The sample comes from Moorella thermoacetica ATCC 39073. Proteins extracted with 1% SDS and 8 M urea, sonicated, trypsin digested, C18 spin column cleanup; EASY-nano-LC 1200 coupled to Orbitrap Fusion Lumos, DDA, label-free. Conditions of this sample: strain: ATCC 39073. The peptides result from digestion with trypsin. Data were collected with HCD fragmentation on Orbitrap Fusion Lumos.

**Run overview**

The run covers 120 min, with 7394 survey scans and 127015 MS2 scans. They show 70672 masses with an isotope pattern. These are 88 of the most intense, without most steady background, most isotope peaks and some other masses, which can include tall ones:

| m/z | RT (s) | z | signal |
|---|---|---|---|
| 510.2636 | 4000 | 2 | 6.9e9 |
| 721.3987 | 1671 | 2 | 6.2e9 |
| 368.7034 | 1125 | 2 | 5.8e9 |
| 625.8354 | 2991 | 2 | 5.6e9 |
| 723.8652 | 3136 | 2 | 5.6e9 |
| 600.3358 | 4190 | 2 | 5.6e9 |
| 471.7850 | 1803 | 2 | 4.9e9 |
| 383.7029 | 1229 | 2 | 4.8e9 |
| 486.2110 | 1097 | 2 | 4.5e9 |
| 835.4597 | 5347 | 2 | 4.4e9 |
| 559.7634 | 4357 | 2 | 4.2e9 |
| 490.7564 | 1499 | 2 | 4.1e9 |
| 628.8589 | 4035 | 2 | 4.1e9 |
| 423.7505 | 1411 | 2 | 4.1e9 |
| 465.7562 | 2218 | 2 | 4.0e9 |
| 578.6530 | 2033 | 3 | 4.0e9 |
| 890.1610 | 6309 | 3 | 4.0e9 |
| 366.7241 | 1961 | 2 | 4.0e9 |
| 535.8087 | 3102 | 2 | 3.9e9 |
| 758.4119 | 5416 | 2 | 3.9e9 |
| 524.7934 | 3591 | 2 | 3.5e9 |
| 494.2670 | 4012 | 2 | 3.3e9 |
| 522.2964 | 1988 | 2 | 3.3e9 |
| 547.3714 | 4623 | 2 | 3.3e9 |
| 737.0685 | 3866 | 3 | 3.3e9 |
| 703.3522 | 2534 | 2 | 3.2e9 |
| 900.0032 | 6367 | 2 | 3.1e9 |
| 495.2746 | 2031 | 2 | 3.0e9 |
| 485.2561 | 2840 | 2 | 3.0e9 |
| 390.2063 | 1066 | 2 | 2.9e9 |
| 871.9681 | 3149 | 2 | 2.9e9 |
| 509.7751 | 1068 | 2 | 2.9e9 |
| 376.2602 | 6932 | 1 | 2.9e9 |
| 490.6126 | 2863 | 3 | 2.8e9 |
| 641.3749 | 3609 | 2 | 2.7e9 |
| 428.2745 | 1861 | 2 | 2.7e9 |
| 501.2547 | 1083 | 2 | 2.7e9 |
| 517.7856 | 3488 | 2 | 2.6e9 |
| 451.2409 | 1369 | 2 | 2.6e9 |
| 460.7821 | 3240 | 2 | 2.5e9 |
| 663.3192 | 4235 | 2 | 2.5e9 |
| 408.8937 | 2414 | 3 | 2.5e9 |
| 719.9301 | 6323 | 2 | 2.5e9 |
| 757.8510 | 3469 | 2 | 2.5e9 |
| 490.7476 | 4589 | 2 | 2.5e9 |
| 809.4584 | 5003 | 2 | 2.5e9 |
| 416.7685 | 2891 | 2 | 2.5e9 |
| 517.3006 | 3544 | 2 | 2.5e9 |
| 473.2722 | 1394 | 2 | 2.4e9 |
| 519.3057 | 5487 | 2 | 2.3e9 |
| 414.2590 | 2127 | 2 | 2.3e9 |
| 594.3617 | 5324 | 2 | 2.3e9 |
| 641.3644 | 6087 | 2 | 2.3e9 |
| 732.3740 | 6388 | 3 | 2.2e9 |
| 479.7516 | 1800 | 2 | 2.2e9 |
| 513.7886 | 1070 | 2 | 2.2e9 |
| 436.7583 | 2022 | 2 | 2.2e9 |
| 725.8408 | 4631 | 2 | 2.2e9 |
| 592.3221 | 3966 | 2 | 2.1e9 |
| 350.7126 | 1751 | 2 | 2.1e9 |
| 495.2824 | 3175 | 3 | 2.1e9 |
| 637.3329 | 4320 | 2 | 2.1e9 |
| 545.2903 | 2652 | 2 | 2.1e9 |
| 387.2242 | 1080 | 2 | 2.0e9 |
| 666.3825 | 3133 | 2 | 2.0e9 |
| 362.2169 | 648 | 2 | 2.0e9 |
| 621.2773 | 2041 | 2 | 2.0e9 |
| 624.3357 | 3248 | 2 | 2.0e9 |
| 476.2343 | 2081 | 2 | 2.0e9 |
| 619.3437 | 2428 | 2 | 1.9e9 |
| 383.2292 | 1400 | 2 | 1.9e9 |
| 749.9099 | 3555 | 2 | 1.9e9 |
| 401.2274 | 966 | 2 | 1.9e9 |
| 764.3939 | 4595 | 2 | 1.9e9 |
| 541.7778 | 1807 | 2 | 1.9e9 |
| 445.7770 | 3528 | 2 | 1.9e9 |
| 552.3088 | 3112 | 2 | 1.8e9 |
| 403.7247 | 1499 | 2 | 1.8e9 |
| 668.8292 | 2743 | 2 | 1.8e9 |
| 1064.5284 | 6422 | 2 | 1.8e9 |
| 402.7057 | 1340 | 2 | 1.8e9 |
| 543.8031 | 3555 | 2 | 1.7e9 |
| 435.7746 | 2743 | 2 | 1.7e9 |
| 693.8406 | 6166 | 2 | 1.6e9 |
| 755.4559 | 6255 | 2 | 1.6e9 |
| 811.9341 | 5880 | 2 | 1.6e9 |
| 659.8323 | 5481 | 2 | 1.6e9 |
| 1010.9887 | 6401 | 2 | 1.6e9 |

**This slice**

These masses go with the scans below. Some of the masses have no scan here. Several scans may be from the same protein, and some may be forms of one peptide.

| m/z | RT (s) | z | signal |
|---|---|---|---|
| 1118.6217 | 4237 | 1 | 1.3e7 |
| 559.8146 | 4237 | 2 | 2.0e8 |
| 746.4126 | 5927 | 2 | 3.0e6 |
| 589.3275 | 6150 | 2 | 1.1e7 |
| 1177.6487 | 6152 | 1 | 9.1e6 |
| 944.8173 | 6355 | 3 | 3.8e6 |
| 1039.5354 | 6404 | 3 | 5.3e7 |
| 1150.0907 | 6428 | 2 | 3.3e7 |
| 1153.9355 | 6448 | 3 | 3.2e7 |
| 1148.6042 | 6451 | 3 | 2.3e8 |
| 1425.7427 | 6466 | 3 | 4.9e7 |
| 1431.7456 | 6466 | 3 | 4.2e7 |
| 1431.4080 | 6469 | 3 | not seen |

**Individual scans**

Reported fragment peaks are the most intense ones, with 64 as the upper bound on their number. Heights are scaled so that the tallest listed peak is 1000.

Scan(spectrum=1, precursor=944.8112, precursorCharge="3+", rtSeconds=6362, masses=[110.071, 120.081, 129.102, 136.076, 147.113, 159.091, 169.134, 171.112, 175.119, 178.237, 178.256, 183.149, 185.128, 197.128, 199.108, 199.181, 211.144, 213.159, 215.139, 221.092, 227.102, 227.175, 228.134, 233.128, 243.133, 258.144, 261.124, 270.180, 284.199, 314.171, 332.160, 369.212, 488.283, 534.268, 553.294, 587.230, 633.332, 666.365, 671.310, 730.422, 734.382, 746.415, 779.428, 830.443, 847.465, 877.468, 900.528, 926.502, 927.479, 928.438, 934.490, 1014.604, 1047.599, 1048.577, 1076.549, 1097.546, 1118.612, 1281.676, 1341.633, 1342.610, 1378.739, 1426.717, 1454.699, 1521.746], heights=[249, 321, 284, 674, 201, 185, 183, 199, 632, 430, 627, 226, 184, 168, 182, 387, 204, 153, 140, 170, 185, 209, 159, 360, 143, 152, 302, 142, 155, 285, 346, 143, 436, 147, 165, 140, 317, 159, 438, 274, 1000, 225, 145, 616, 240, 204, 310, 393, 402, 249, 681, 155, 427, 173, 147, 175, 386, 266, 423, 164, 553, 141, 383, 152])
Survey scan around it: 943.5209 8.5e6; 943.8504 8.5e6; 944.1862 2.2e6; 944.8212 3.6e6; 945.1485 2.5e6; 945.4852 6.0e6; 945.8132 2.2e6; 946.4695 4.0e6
Putative peptide: PEIGHVIMGYEDLPYALSLPLEYGR [firm, 99%]
Annotation: immonium H = 110.07 | immonium Y = 136.08 | int IG = 171.11 | y1 = 175.12 | int LP-CO = 183.15 | int AL = 185.13 | a2 = 199.11 | int LP = 211.14 | int VI = 213.16 | int EI-CO = 215.14 | int GY = 221.09 | b2 = 227.10 | int PY-CO = 233.13 | int EI = 243.13 | int PY = 261.12 | int PYA = 332.16 | b5 = 534.27 | b6 = 633.33 | b12++ = 671.31 | y6 = 734.38 | b7 = 746.42 | y7-NH3 = 830.44 | y7 = 847.47 | b8 = 877.47 | b9 = 934.49 | y9 = 1047.60 | b10 = 1097.55 | y10 = 1118.61 | y11 = 1281.68 | b12 = 1341.63 | y12 = 1378.74 | b13 = 1454.70

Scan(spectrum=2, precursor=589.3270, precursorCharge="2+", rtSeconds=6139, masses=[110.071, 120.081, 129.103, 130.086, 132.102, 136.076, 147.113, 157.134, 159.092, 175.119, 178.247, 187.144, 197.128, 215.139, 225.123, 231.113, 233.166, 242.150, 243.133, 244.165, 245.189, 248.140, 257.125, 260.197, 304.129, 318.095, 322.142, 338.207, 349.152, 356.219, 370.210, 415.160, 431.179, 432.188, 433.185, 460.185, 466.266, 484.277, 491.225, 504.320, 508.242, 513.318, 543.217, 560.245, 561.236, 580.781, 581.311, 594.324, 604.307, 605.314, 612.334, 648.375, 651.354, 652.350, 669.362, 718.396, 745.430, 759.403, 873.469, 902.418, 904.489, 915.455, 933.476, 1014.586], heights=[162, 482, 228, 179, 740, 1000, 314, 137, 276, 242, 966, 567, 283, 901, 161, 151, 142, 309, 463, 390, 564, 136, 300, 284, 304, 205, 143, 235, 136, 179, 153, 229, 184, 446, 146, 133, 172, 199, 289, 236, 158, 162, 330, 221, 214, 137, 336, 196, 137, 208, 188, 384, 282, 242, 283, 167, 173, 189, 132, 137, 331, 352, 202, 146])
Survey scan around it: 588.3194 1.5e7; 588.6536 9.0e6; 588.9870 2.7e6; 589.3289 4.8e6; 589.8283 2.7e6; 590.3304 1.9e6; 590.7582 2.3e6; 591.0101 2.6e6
Putative peptide: ELLQQGYTLL [firm, 99%]
Annotation: y1 = 132.10 | immonium Y = 136.08 | a2 = 215.14 | b2-H2O = 225.12 | b2 = 243.13 | y2 = 245.19 | int GYT-H2O = 304.13 | int GYT = 322.14 | b3-H2O = 338.21 | int QGY = 349.15 | b3 = 356.22 | int LQQ = 370.21 | b4-H2O = 466.27 | b4 = 484.28 | b5-H2O = 594.32 | b5 = 612.33 | b6-H2O = 651.35 | b6 = 669.36 | b8-H2O = 915.46 | b8 = 933.48

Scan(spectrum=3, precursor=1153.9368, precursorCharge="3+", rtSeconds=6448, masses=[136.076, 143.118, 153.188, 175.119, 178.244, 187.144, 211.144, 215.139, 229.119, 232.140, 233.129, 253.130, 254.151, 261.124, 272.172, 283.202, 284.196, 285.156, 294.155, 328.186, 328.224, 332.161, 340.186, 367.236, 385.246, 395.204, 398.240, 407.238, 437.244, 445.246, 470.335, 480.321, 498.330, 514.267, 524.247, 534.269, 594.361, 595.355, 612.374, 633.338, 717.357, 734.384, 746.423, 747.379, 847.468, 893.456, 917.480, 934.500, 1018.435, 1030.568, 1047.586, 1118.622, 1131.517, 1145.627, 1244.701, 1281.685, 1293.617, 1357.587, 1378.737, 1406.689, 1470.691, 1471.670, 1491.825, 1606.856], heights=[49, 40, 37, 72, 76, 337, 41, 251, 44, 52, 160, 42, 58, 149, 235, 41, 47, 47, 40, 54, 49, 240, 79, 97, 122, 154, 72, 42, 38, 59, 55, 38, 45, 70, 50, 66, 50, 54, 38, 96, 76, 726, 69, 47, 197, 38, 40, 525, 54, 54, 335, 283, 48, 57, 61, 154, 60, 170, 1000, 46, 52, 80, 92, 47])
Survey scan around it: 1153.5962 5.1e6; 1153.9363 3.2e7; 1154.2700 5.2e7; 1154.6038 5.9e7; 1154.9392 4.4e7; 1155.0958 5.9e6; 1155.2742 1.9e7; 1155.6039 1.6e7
Relative to scan 1, this peptide measures about 627.38 Da heavier. Recurring here: that scan's y1, y6, y7, y9, y10, y11 and y12.
Putative peptide: TLLGLNPEIGHVIM[+15.9949]GYEDLPYALSLPLEYGR [firm, 99%]
Annotation: immonium Y = 136.08 | y1 = 175.12 | a2 = 187.14 | int LP = 211.14 | b2 = 215.14 | int DL = 229.12 | y2 = 232.14 | int PY-CO = 233.13 | int PY = 261.12 | int LLG = 284.20 | int GLN = 285.16 | int GHV = 294.16 | b3 = 328.22 | int PYA = 332.16 | int PEI = 340.19 | b4-H2O = 367.24 | b4 = 385.25 | y3 = 395.20 | int LGLN = 398.24 | int IGHV = 407.24 | int LPYA = 445.25 | a5 = 470.34 | b5-H2O = 480.32 | b5 = 498.33 | y4 = 524.25 | int PEIGH = 534.27 | b6-H2O = 594.36 | b6 = 612.37 | int PEIGHV = 633.34 | y6-NH3 = 717.36 | y6 = 734.38 | y7 = 847.47 | y8-NH3 = 917.48 | y8 = 934.50 | y9 = 1047.59 | y10 = 1118.62 | b11 = 1145.63 | b12 = 1244.70 | y11 = 1281.69 | y12 = 1378.74 | y13 = 1491.83 | y14 = 1606.86

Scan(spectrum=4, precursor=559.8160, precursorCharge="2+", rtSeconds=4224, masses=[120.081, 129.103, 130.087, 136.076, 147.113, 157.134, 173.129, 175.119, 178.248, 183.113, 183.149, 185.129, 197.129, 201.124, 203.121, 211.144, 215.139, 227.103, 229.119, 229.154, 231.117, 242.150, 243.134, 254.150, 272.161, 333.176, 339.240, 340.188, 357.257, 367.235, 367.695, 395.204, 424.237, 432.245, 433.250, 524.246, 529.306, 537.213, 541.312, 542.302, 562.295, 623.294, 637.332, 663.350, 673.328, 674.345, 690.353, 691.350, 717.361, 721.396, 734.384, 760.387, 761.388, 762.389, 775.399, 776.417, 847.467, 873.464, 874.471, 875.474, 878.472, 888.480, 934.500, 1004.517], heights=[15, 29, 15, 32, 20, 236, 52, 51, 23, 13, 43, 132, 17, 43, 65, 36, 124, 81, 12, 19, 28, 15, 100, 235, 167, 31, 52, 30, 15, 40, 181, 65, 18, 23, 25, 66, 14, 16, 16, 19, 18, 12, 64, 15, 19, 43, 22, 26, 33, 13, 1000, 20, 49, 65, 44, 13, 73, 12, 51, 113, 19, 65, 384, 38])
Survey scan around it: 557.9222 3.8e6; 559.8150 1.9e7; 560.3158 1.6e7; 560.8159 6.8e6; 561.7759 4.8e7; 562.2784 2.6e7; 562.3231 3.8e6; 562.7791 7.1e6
Against scan 1, this peptide measures about 1713.79 Da lighter. Recurring here: scan 1's y1, y6 and y7.
Putative peptide: ALSLPLEYGR [firm, 99%]
Annotation: immonium Y = 136.08 | a2 = 157.13 | int LS-CO = 173.13 | y1 = 175.12 | int LS-H2O = 183.11 | int LP-CO = 183.15 | b2 = 185.13 | int LS = 201.12 | int LP = 211.14 | int LE-CO = 215.14 | int LE = 243.13 | b3-H2O = 254.15 | b3 = 272.16 | int PLE = 340.19 | b4-H2O = 367.24 | y6++ = 367.70 | y3 = 395.20 | y7++ = 424.24 | y4 = 524.25 | y5 = 637.33 | y6-NH3 = 717.36 | y6 = 734.38 | y7 = 847.47 | y8 = 934.50

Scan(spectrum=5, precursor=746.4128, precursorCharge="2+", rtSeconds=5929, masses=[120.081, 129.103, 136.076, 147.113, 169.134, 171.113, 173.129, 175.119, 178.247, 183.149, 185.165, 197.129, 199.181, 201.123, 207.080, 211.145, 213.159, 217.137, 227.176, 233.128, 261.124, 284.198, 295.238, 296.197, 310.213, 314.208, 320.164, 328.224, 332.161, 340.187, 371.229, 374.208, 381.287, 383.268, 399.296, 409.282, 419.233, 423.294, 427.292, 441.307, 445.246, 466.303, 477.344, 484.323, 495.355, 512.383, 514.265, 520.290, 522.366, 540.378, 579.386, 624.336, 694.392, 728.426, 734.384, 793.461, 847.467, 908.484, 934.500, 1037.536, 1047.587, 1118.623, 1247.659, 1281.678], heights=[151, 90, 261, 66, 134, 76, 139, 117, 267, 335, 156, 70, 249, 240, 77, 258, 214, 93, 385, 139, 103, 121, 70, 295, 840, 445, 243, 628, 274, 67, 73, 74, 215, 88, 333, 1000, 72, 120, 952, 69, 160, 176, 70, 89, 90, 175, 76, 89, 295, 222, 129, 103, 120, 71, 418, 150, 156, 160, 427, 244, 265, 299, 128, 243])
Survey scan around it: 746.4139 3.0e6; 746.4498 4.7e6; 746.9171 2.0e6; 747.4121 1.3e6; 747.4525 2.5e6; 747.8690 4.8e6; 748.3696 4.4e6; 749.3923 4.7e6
Against scan 4, the neutral mass is about 373.19 Da heavier. The peaks in common include scan 4's y1, y6, y7 and y8.
Putative peptide: LPYALSLPLEYGR [firm, 99%]
Annotation: immonium Y = 136.08 | y1 = 175.12 | a2 = 183.15 | b2 = 211.15 | int LSL-H2O = 296.20 | int LSL = 314.21 | int PYA = 332.16 | int PLE = 340.19 | b3 = 374.21 | b4 = 445.25 | y6 = 734.38 | y7 = 847.47 | y8 = 934.50 | y9 = 1047.59 | y10 = 1118.62 | y11 = 1281.68

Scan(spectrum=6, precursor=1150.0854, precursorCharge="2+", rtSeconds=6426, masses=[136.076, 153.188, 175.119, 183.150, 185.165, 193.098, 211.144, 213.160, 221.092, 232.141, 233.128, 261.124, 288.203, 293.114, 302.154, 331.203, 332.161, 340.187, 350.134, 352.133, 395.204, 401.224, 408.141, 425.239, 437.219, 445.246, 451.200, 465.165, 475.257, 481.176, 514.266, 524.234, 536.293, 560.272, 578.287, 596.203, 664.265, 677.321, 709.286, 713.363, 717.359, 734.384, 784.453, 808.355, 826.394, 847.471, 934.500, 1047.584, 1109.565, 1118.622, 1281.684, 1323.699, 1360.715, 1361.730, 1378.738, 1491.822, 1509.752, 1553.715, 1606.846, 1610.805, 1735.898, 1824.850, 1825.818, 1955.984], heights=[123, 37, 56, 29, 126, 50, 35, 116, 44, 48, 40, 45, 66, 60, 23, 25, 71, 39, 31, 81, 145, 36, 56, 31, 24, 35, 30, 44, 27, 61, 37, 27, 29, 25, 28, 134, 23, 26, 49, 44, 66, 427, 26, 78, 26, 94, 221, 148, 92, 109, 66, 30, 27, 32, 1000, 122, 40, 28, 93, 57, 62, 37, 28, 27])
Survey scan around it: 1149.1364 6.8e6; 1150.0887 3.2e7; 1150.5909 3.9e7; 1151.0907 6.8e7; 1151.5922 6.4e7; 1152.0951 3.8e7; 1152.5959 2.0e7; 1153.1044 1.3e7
Compared with scan 1, the neutral mass is about 533.26 Da lighter. The peaks in common include that scan's y1, y6, y7, y9, y10, y11 and y12. Moved by the same mass: that scan's b7 to 213.16 (b2 here), b9 to 401.22 (b4 here).
Putative peptide: VIMGYEDLPYALSLPLEYGR [firm, 99%]
Annotation: immonium Y = 136.08 | y1 = 175.12 | int LP-CO = 183.15 | a2 = 185.17 | int GY-CO = 193.10 | int LP = 211.14 | b2 = 213.16 | int GY = 221.09 | y2 = 232.14 | int PY-CO = 233.13 | int PY = 261.12 | int YE = 293.11 | int IMG = 302.15 | int PYA = 332.16 | int PLE = 340.19 | int GYE = 350.13 | int MGY = 352.13 | y3 = 395.20 | b4 = 401.22 | int YED = 408.14 | int LPYA = 445.25 | int GYED = 465.17 | int MGYE = 481.18 | int PLEYG = 560.27 | y6-NH3 = 717.36 | y6 = 734.38 | b7 = 808.36 | y7 = 847.47 | y8 = 934.50 | y9 = 1047.58 | y10 = 1118.62 | y11 = 1281.68 | y12-H2O = 1360.72 | y12-H2O M+1 = 1361.73 | y12 = 1378.74 | y13 = 1491.82 | y14 = 1606.85 | y15 = 1735.90 | y17 = 1955.98

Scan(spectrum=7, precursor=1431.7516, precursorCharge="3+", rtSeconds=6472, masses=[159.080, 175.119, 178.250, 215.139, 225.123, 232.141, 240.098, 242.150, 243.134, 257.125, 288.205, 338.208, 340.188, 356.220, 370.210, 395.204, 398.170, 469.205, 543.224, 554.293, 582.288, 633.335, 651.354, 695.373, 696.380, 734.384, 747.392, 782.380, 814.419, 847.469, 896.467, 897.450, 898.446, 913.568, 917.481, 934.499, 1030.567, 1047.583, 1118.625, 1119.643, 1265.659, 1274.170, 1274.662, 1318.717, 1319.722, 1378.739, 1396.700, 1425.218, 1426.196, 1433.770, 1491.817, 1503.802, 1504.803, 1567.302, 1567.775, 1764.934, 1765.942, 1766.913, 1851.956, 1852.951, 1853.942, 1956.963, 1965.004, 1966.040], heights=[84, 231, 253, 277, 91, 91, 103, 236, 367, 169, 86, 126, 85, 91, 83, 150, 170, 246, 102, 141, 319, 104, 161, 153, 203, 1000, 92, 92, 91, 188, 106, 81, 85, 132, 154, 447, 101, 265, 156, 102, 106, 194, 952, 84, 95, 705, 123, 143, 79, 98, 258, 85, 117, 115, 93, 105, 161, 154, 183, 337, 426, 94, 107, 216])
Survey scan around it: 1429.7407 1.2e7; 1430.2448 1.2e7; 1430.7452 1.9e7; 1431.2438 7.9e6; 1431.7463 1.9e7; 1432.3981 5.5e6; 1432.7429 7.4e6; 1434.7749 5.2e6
Putative peptide: ELLQQGYTLLGLNPEIGHVIM[+15.9949]GYEDLPYALSLPLEYGR picked at isotope +2 [fair, 65%]; else ELLQQGYTLLGLN[+0.9840]PEIGHVIM[+15.9949]GYEDLPYALSLPLEYGR picked at isotope +1 [speculative, 25%]
Annotation for the first candidate: y1 = 175.12 | a2 = 215.14 | b2-H2O = 225.12 | y2 = 232.14 | int LQ = 242.15 | b2 = 243.13 | int QQ = 257.13 | b3-H2O = 338.21 | int PEI = 340.19 | b3 = 356.22 | int LQQ = 370.21 | y3 = 395.20 | int PEIGHV = 633.34 | b6-H2O = 651.35 | y6 = 734.38 | y7 = 847.47 | y8-NH3 = 917.48 | y8 = 934.50 | y9-NH3 = 1030.57 | y9 = 1047.58 | y10 = 1118.63 | y12 = 1378.74 | y13 = 1491.82 | b16-NH3 = 1765.94

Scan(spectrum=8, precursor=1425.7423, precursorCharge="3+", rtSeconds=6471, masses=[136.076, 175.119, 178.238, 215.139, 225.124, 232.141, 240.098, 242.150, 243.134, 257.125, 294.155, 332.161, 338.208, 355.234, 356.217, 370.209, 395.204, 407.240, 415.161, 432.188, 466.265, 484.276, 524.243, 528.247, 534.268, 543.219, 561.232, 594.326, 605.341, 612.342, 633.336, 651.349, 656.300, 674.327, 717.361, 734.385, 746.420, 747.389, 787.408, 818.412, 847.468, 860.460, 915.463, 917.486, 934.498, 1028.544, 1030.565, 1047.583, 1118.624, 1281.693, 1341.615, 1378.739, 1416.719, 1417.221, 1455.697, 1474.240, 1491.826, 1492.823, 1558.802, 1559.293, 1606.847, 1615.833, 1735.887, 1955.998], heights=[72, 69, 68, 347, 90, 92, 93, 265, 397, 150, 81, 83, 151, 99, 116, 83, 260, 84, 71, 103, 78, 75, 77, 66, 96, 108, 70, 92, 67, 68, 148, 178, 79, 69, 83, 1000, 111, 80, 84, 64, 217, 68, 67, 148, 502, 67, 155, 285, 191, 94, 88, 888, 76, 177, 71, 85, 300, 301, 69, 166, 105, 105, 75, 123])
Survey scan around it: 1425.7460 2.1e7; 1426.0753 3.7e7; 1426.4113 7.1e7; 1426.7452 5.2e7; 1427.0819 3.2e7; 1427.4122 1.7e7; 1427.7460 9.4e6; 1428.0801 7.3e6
Compared with scan 1, this peptide measures about 1442.79 Da heavier. Recurring here: scan 1's y1, y6, y7, y9, y10, y11 and y12.
Putative peptide: ELLQQGYTLLGLNPEIGHVIMGYEDLPYALSLPLEYGR [firm, 99%]
Annotation: immonium Y = 136.08 | y1 = 175.12 | a2 = 215.14 | b2-H2O = 225.12 | y2 = 232.14 | int LQ = 242.15 | b2 = 243.13 | int QQ = 257.13 | int GHV = 294.16 | int PYA = 332.16 | b3-H2O = 338.21 | int LLQ = 355.23 | b3 = 356.22 | int LQQ = 370.21 | y3 = 395.20 | int IGHV = 407.24 | b4-H2O = 466.27 | b4 = 484.28 | y4 = 524.24 | int PEIGH = 534.27 | b5-H2O = 594.33 | b5 = 612.34 | int PEIGHV = 633.34 | b6-H2O = 651.35 | y6-NH3 = 717.36 | y6 = 734.39 | y13++ = 746.42 | y7 = 847.47 | b8-H2O = 915.46 | y8-NH3 = 917.49 | y8 = 934.50 | b9-H2O = 1028.54 | y9-NH3 = 1030.57 | y9 = 1047.58 | y10 = 1118.62 | y11 = 1281.69 | y12 = 1378.74 | y25++ = 1416.72 | y25++ M+1 = 1417.22 | y13 = 1491.83 | y13 M+1 = 1492.82 | y28++ = 1558.80 | y28++ M+1 = 1559.29 | y14 = 1606.85 | y15 = 1735.89 | y17 = 1956.00

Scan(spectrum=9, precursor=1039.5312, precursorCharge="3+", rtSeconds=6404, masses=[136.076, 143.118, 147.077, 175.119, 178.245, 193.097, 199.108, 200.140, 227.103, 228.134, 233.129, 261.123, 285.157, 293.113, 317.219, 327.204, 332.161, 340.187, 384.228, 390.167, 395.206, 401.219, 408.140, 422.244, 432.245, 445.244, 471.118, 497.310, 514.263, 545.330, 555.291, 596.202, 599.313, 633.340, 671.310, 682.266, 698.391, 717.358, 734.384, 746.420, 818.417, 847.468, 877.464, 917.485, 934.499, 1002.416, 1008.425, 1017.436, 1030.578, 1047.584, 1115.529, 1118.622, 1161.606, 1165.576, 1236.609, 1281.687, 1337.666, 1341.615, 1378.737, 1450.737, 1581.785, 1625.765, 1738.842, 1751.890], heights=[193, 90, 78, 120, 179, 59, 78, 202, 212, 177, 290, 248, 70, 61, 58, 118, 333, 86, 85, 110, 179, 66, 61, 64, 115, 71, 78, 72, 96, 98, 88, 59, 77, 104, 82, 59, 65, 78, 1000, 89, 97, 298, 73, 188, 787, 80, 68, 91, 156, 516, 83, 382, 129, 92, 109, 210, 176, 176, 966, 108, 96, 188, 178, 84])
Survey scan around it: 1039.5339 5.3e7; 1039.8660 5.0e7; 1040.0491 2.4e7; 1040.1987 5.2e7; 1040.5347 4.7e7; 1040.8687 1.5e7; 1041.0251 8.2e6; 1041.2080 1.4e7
Against scan 1, this peptide measures about 284.16 Da heavier. The peaks in common include scan 1's y1, y6, y7, y9, y10, y11 and y12. Moved by the same mass: scan 1's b5 to 818.42 (b8 here), b6 to 917.49 (b9 here), b7 to 1030.58 (b10 here), b8 to 1161.61 (b11 here), b12 to 1625.77 (b15 here).
Putative peptide: GLNPEIGHVIMGYEDLPYALSLPLEYGR [firm, 99%]
Annotation: immonium Y = 136.08 | a2 = 143.12 | y1 = 175.12 | int PE-CO = 199.11 | int LN-CO = 200.14 | int PE = 227.10 | int LN = 228.13 | int PY-CO = 233.13 | int PY = 261.12 | b3 = 285.16 | int YE = 293.11 | int PYA = 332.16 | int PEI = 340.19 | y3 = 395.21 | int VIMG = 401.22 | int YED = 408.14 | int LPYA = 445.24 | int PEIGHV = 633.34 | y6-NH3 = 717.36 | y6 = 734.38 | y13++ = 746.42 | b8 = 818.42 | y7 = 847.47 | b9 = 917.49 | y8 = 934.50 | b10 = 1030.58 | y9 = 1047.58 | y10 = 1118.62 | b11 = 1161.61 | y11 = 1281.69 | y12 = 1378.74 | b15 = 1625.77 | b16 = 1738.84

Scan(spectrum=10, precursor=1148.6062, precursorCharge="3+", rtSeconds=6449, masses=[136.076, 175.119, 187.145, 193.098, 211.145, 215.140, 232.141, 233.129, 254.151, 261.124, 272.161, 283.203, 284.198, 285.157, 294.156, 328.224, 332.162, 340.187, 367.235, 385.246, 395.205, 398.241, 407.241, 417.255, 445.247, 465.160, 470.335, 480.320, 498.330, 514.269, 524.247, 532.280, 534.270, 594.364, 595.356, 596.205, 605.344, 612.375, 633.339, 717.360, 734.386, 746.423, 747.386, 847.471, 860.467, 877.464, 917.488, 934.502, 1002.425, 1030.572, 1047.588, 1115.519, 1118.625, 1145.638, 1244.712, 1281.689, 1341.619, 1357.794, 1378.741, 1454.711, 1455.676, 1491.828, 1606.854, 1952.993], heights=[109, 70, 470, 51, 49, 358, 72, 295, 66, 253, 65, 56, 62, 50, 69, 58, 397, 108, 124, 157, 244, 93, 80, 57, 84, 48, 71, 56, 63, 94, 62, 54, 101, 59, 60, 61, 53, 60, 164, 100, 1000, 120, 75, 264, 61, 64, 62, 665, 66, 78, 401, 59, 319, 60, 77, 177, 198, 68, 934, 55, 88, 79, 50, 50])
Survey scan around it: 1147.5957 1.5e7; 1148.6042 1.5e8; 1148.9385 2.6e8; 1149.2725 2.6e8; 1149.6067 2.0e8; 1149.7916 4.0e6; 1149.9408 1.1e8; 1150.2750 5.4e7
Compared with scan 3, this peptide measures about 15.99 Da lighter. Recurring here: that scan's y7, y8, y9, y10, y11, y12, y13 and y14.
Putative peptide: TLLGLNPEIGHVIMGYEDLPYALSLPLEYGR [firm, 99%]
Annotation: immonium Y = 136.08 | y1 = 175.12 | a2 = 187.15 | int LP = 211.15 | b2 = 215.14 | y2 = 232.14 | int PY-CO = 233.13 | int ALS-H2O = 254.15 | int PY = 261.12 | int ALS = 272.16 | int LLG = 284.20 | int GLN = 285.16 | int GHV = 294.16 | b3 = 328.22 | int PYA = 332.16 | int PEI = 340.19 | b4-H2O = 367.24 | b4 = 385.25 | y3 = 395.21 | int LGLN = 398.24 | int IGHV = 407.24 | int LPYA = 445.25 | a5 = 470.34 | b5-H2O = 480.32 | b5 = 498.33 | y4 = 524.25 | int PYALS = 532.28 | int PEIGH = 534.27 | b6-H2O = 594.36 | b6 = 612.38 | int PEIGHV = 633.34 | y6-NH3 = 717.36 | y6 = 734.39 | y13++ = 746.42 | y7 = 847.47 | y8 = 934.50 | y9 = 1047.59 | y10 = 1118.63 | b11 = 1145.64 | b12 = 1244.71 | y11 = 1281.69 | b13 = 1357.79 | y12 = 1378.74 | y13 = 1491.83 | y14 = 1606.85 | b18 = 1952.99

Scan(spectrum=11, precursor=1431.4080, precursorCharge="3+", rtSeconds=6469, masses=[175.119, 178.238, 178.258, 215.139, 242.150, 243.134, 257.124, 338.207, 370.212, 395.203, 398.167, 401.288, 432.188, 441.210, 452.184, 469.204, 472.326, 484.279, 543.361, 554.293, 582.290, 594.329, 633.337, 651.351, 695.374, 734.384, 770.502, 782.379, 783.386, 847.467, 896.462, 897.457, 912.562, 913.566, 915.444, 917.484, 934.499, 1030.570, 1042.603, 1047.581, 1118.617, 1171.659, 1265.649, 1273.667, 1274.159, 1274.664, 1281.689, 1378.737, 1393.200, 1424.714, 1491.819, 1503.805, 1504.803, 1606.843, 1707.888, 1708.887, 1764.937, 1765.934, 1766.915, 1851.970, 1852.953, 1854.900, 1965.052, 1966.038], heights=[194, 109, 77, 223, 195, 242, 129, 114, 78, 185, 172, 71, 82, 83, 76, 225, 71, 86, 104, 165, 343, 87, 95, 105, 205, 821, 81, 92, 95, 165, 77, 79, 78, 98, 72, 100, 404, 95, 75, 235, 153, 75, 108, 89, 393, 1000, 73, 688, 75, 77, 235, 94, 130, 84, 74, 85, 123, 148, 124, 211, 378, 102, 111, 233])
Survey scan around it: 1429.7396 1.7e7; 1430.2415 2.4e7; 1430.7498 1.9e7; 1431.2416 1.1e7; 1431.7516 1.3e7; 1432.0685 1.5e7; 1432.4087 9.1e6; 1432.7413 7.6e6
Putative peptide: ELLQQGYTLLGLNPEIGHVIM[+15.9949]GYEDLPYALSLPLEYGR picked at isotope +1 [good, 85%]; else ELLQQGYTLLGLN[+0.9840]PEIGHVIM[+15.9949]GYEDLPYALSLPLEYGR [speculative, 5%]
Annotation for the first candidate: y1 = 175.12 | a2 = 215.14 | int LQ = 242.15 | b2 = 243.13 | int QQ = 257.12 | b3-H2O = 338.21 | y3 = 395.20 | b4 = 484.28 | b5-H2O = 594.33 | int PEIGHV = 633.34 | b6-H2O = 651.35 | y6 = 734.38 | y7 = 847.47 | y8 = 934.50 | y9 = 1047.58 | y10 = 1118.62 | y11 = 1281.69 | y12 = 1378.74 | y25++ = 1424.71 | y13 = 1491.82 | y14 = 1606.84 | b16-H2O = 1764.94 | b16-NH3 = 1765.93

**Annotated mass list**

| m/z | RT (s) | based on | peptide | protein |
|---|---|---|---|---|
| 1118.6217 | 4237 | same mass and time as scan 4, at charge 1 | ALSLPLEYGR | Xylose isomerase (Q2RGW7) |
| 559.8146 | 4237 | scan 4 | ALSLPLEYGR | Xylose isomerase (Q2RGW7) |
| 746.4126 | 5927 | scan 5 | LPYALSLPLEYGR | Xylose isomerase (Q2RGW7) |
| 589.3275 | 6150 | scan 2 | ELLQQGYTLL | Xylose isomerase (Q2RGW7) |
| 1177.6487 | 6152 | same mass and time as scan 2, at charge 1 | ELLQQGYTLL | Xylose isomerase (Q2RGW7) |
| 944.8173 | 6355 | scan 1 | PEIGHVIMGYEDLPYALSLPLEYGR | Xylose isomerase (Q2RGW7) |
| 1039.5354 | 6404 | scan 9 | GLNPEIGHVIMGYEDLPYALSLPLEYGR | Xylose isomerase (Q2RGW7) |
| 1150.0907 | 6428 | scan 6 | VIMGYEDLPYALSLPLEYGR | Xylose isomerase (Q2RGW7) |
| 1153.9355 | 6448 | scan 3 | TLLGLNPEIGHVIM[+15.9949]GYEDLPYALSLPLEYGR | Xylose isomerase (Q2RGW7) |
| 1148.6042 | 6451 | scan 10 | TLLGLNPEIGHVIMGYEDLPYALSLPLEYGR | Xylose isomerase (Q2RGW7) |
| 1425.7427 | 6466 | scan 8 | ELLQQGYTLLGLNPEIGHVIMGYEDLPYALSLPLEYGR | Xylose isomerase (Q2RGW7) |
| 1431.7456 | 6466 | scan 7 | ELLQQGYTLLGLNPEIGHVIM[+15.9949]GYEDLPYALSLPLEYGR picked at isotope +2 (uncertain) | Xylose isomerase (Q2RGW7) |
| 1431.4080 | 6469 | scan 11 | ELLQQGYTLLGLNPEIGHVIM[+15.9949]GYEDLPYALSLPLEYGR picked at isotope +1 | Xylose isomerase (Q2RGW7) |

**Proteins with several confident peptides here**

- Scans 1, 2, 3, 4, 5, 6, 7, 8, 9, 10 and 11: 8 peptides of Xylose isomerase (Moth_2026, Q2RGW7). These scans cover residues 225-262 of its 380 residues.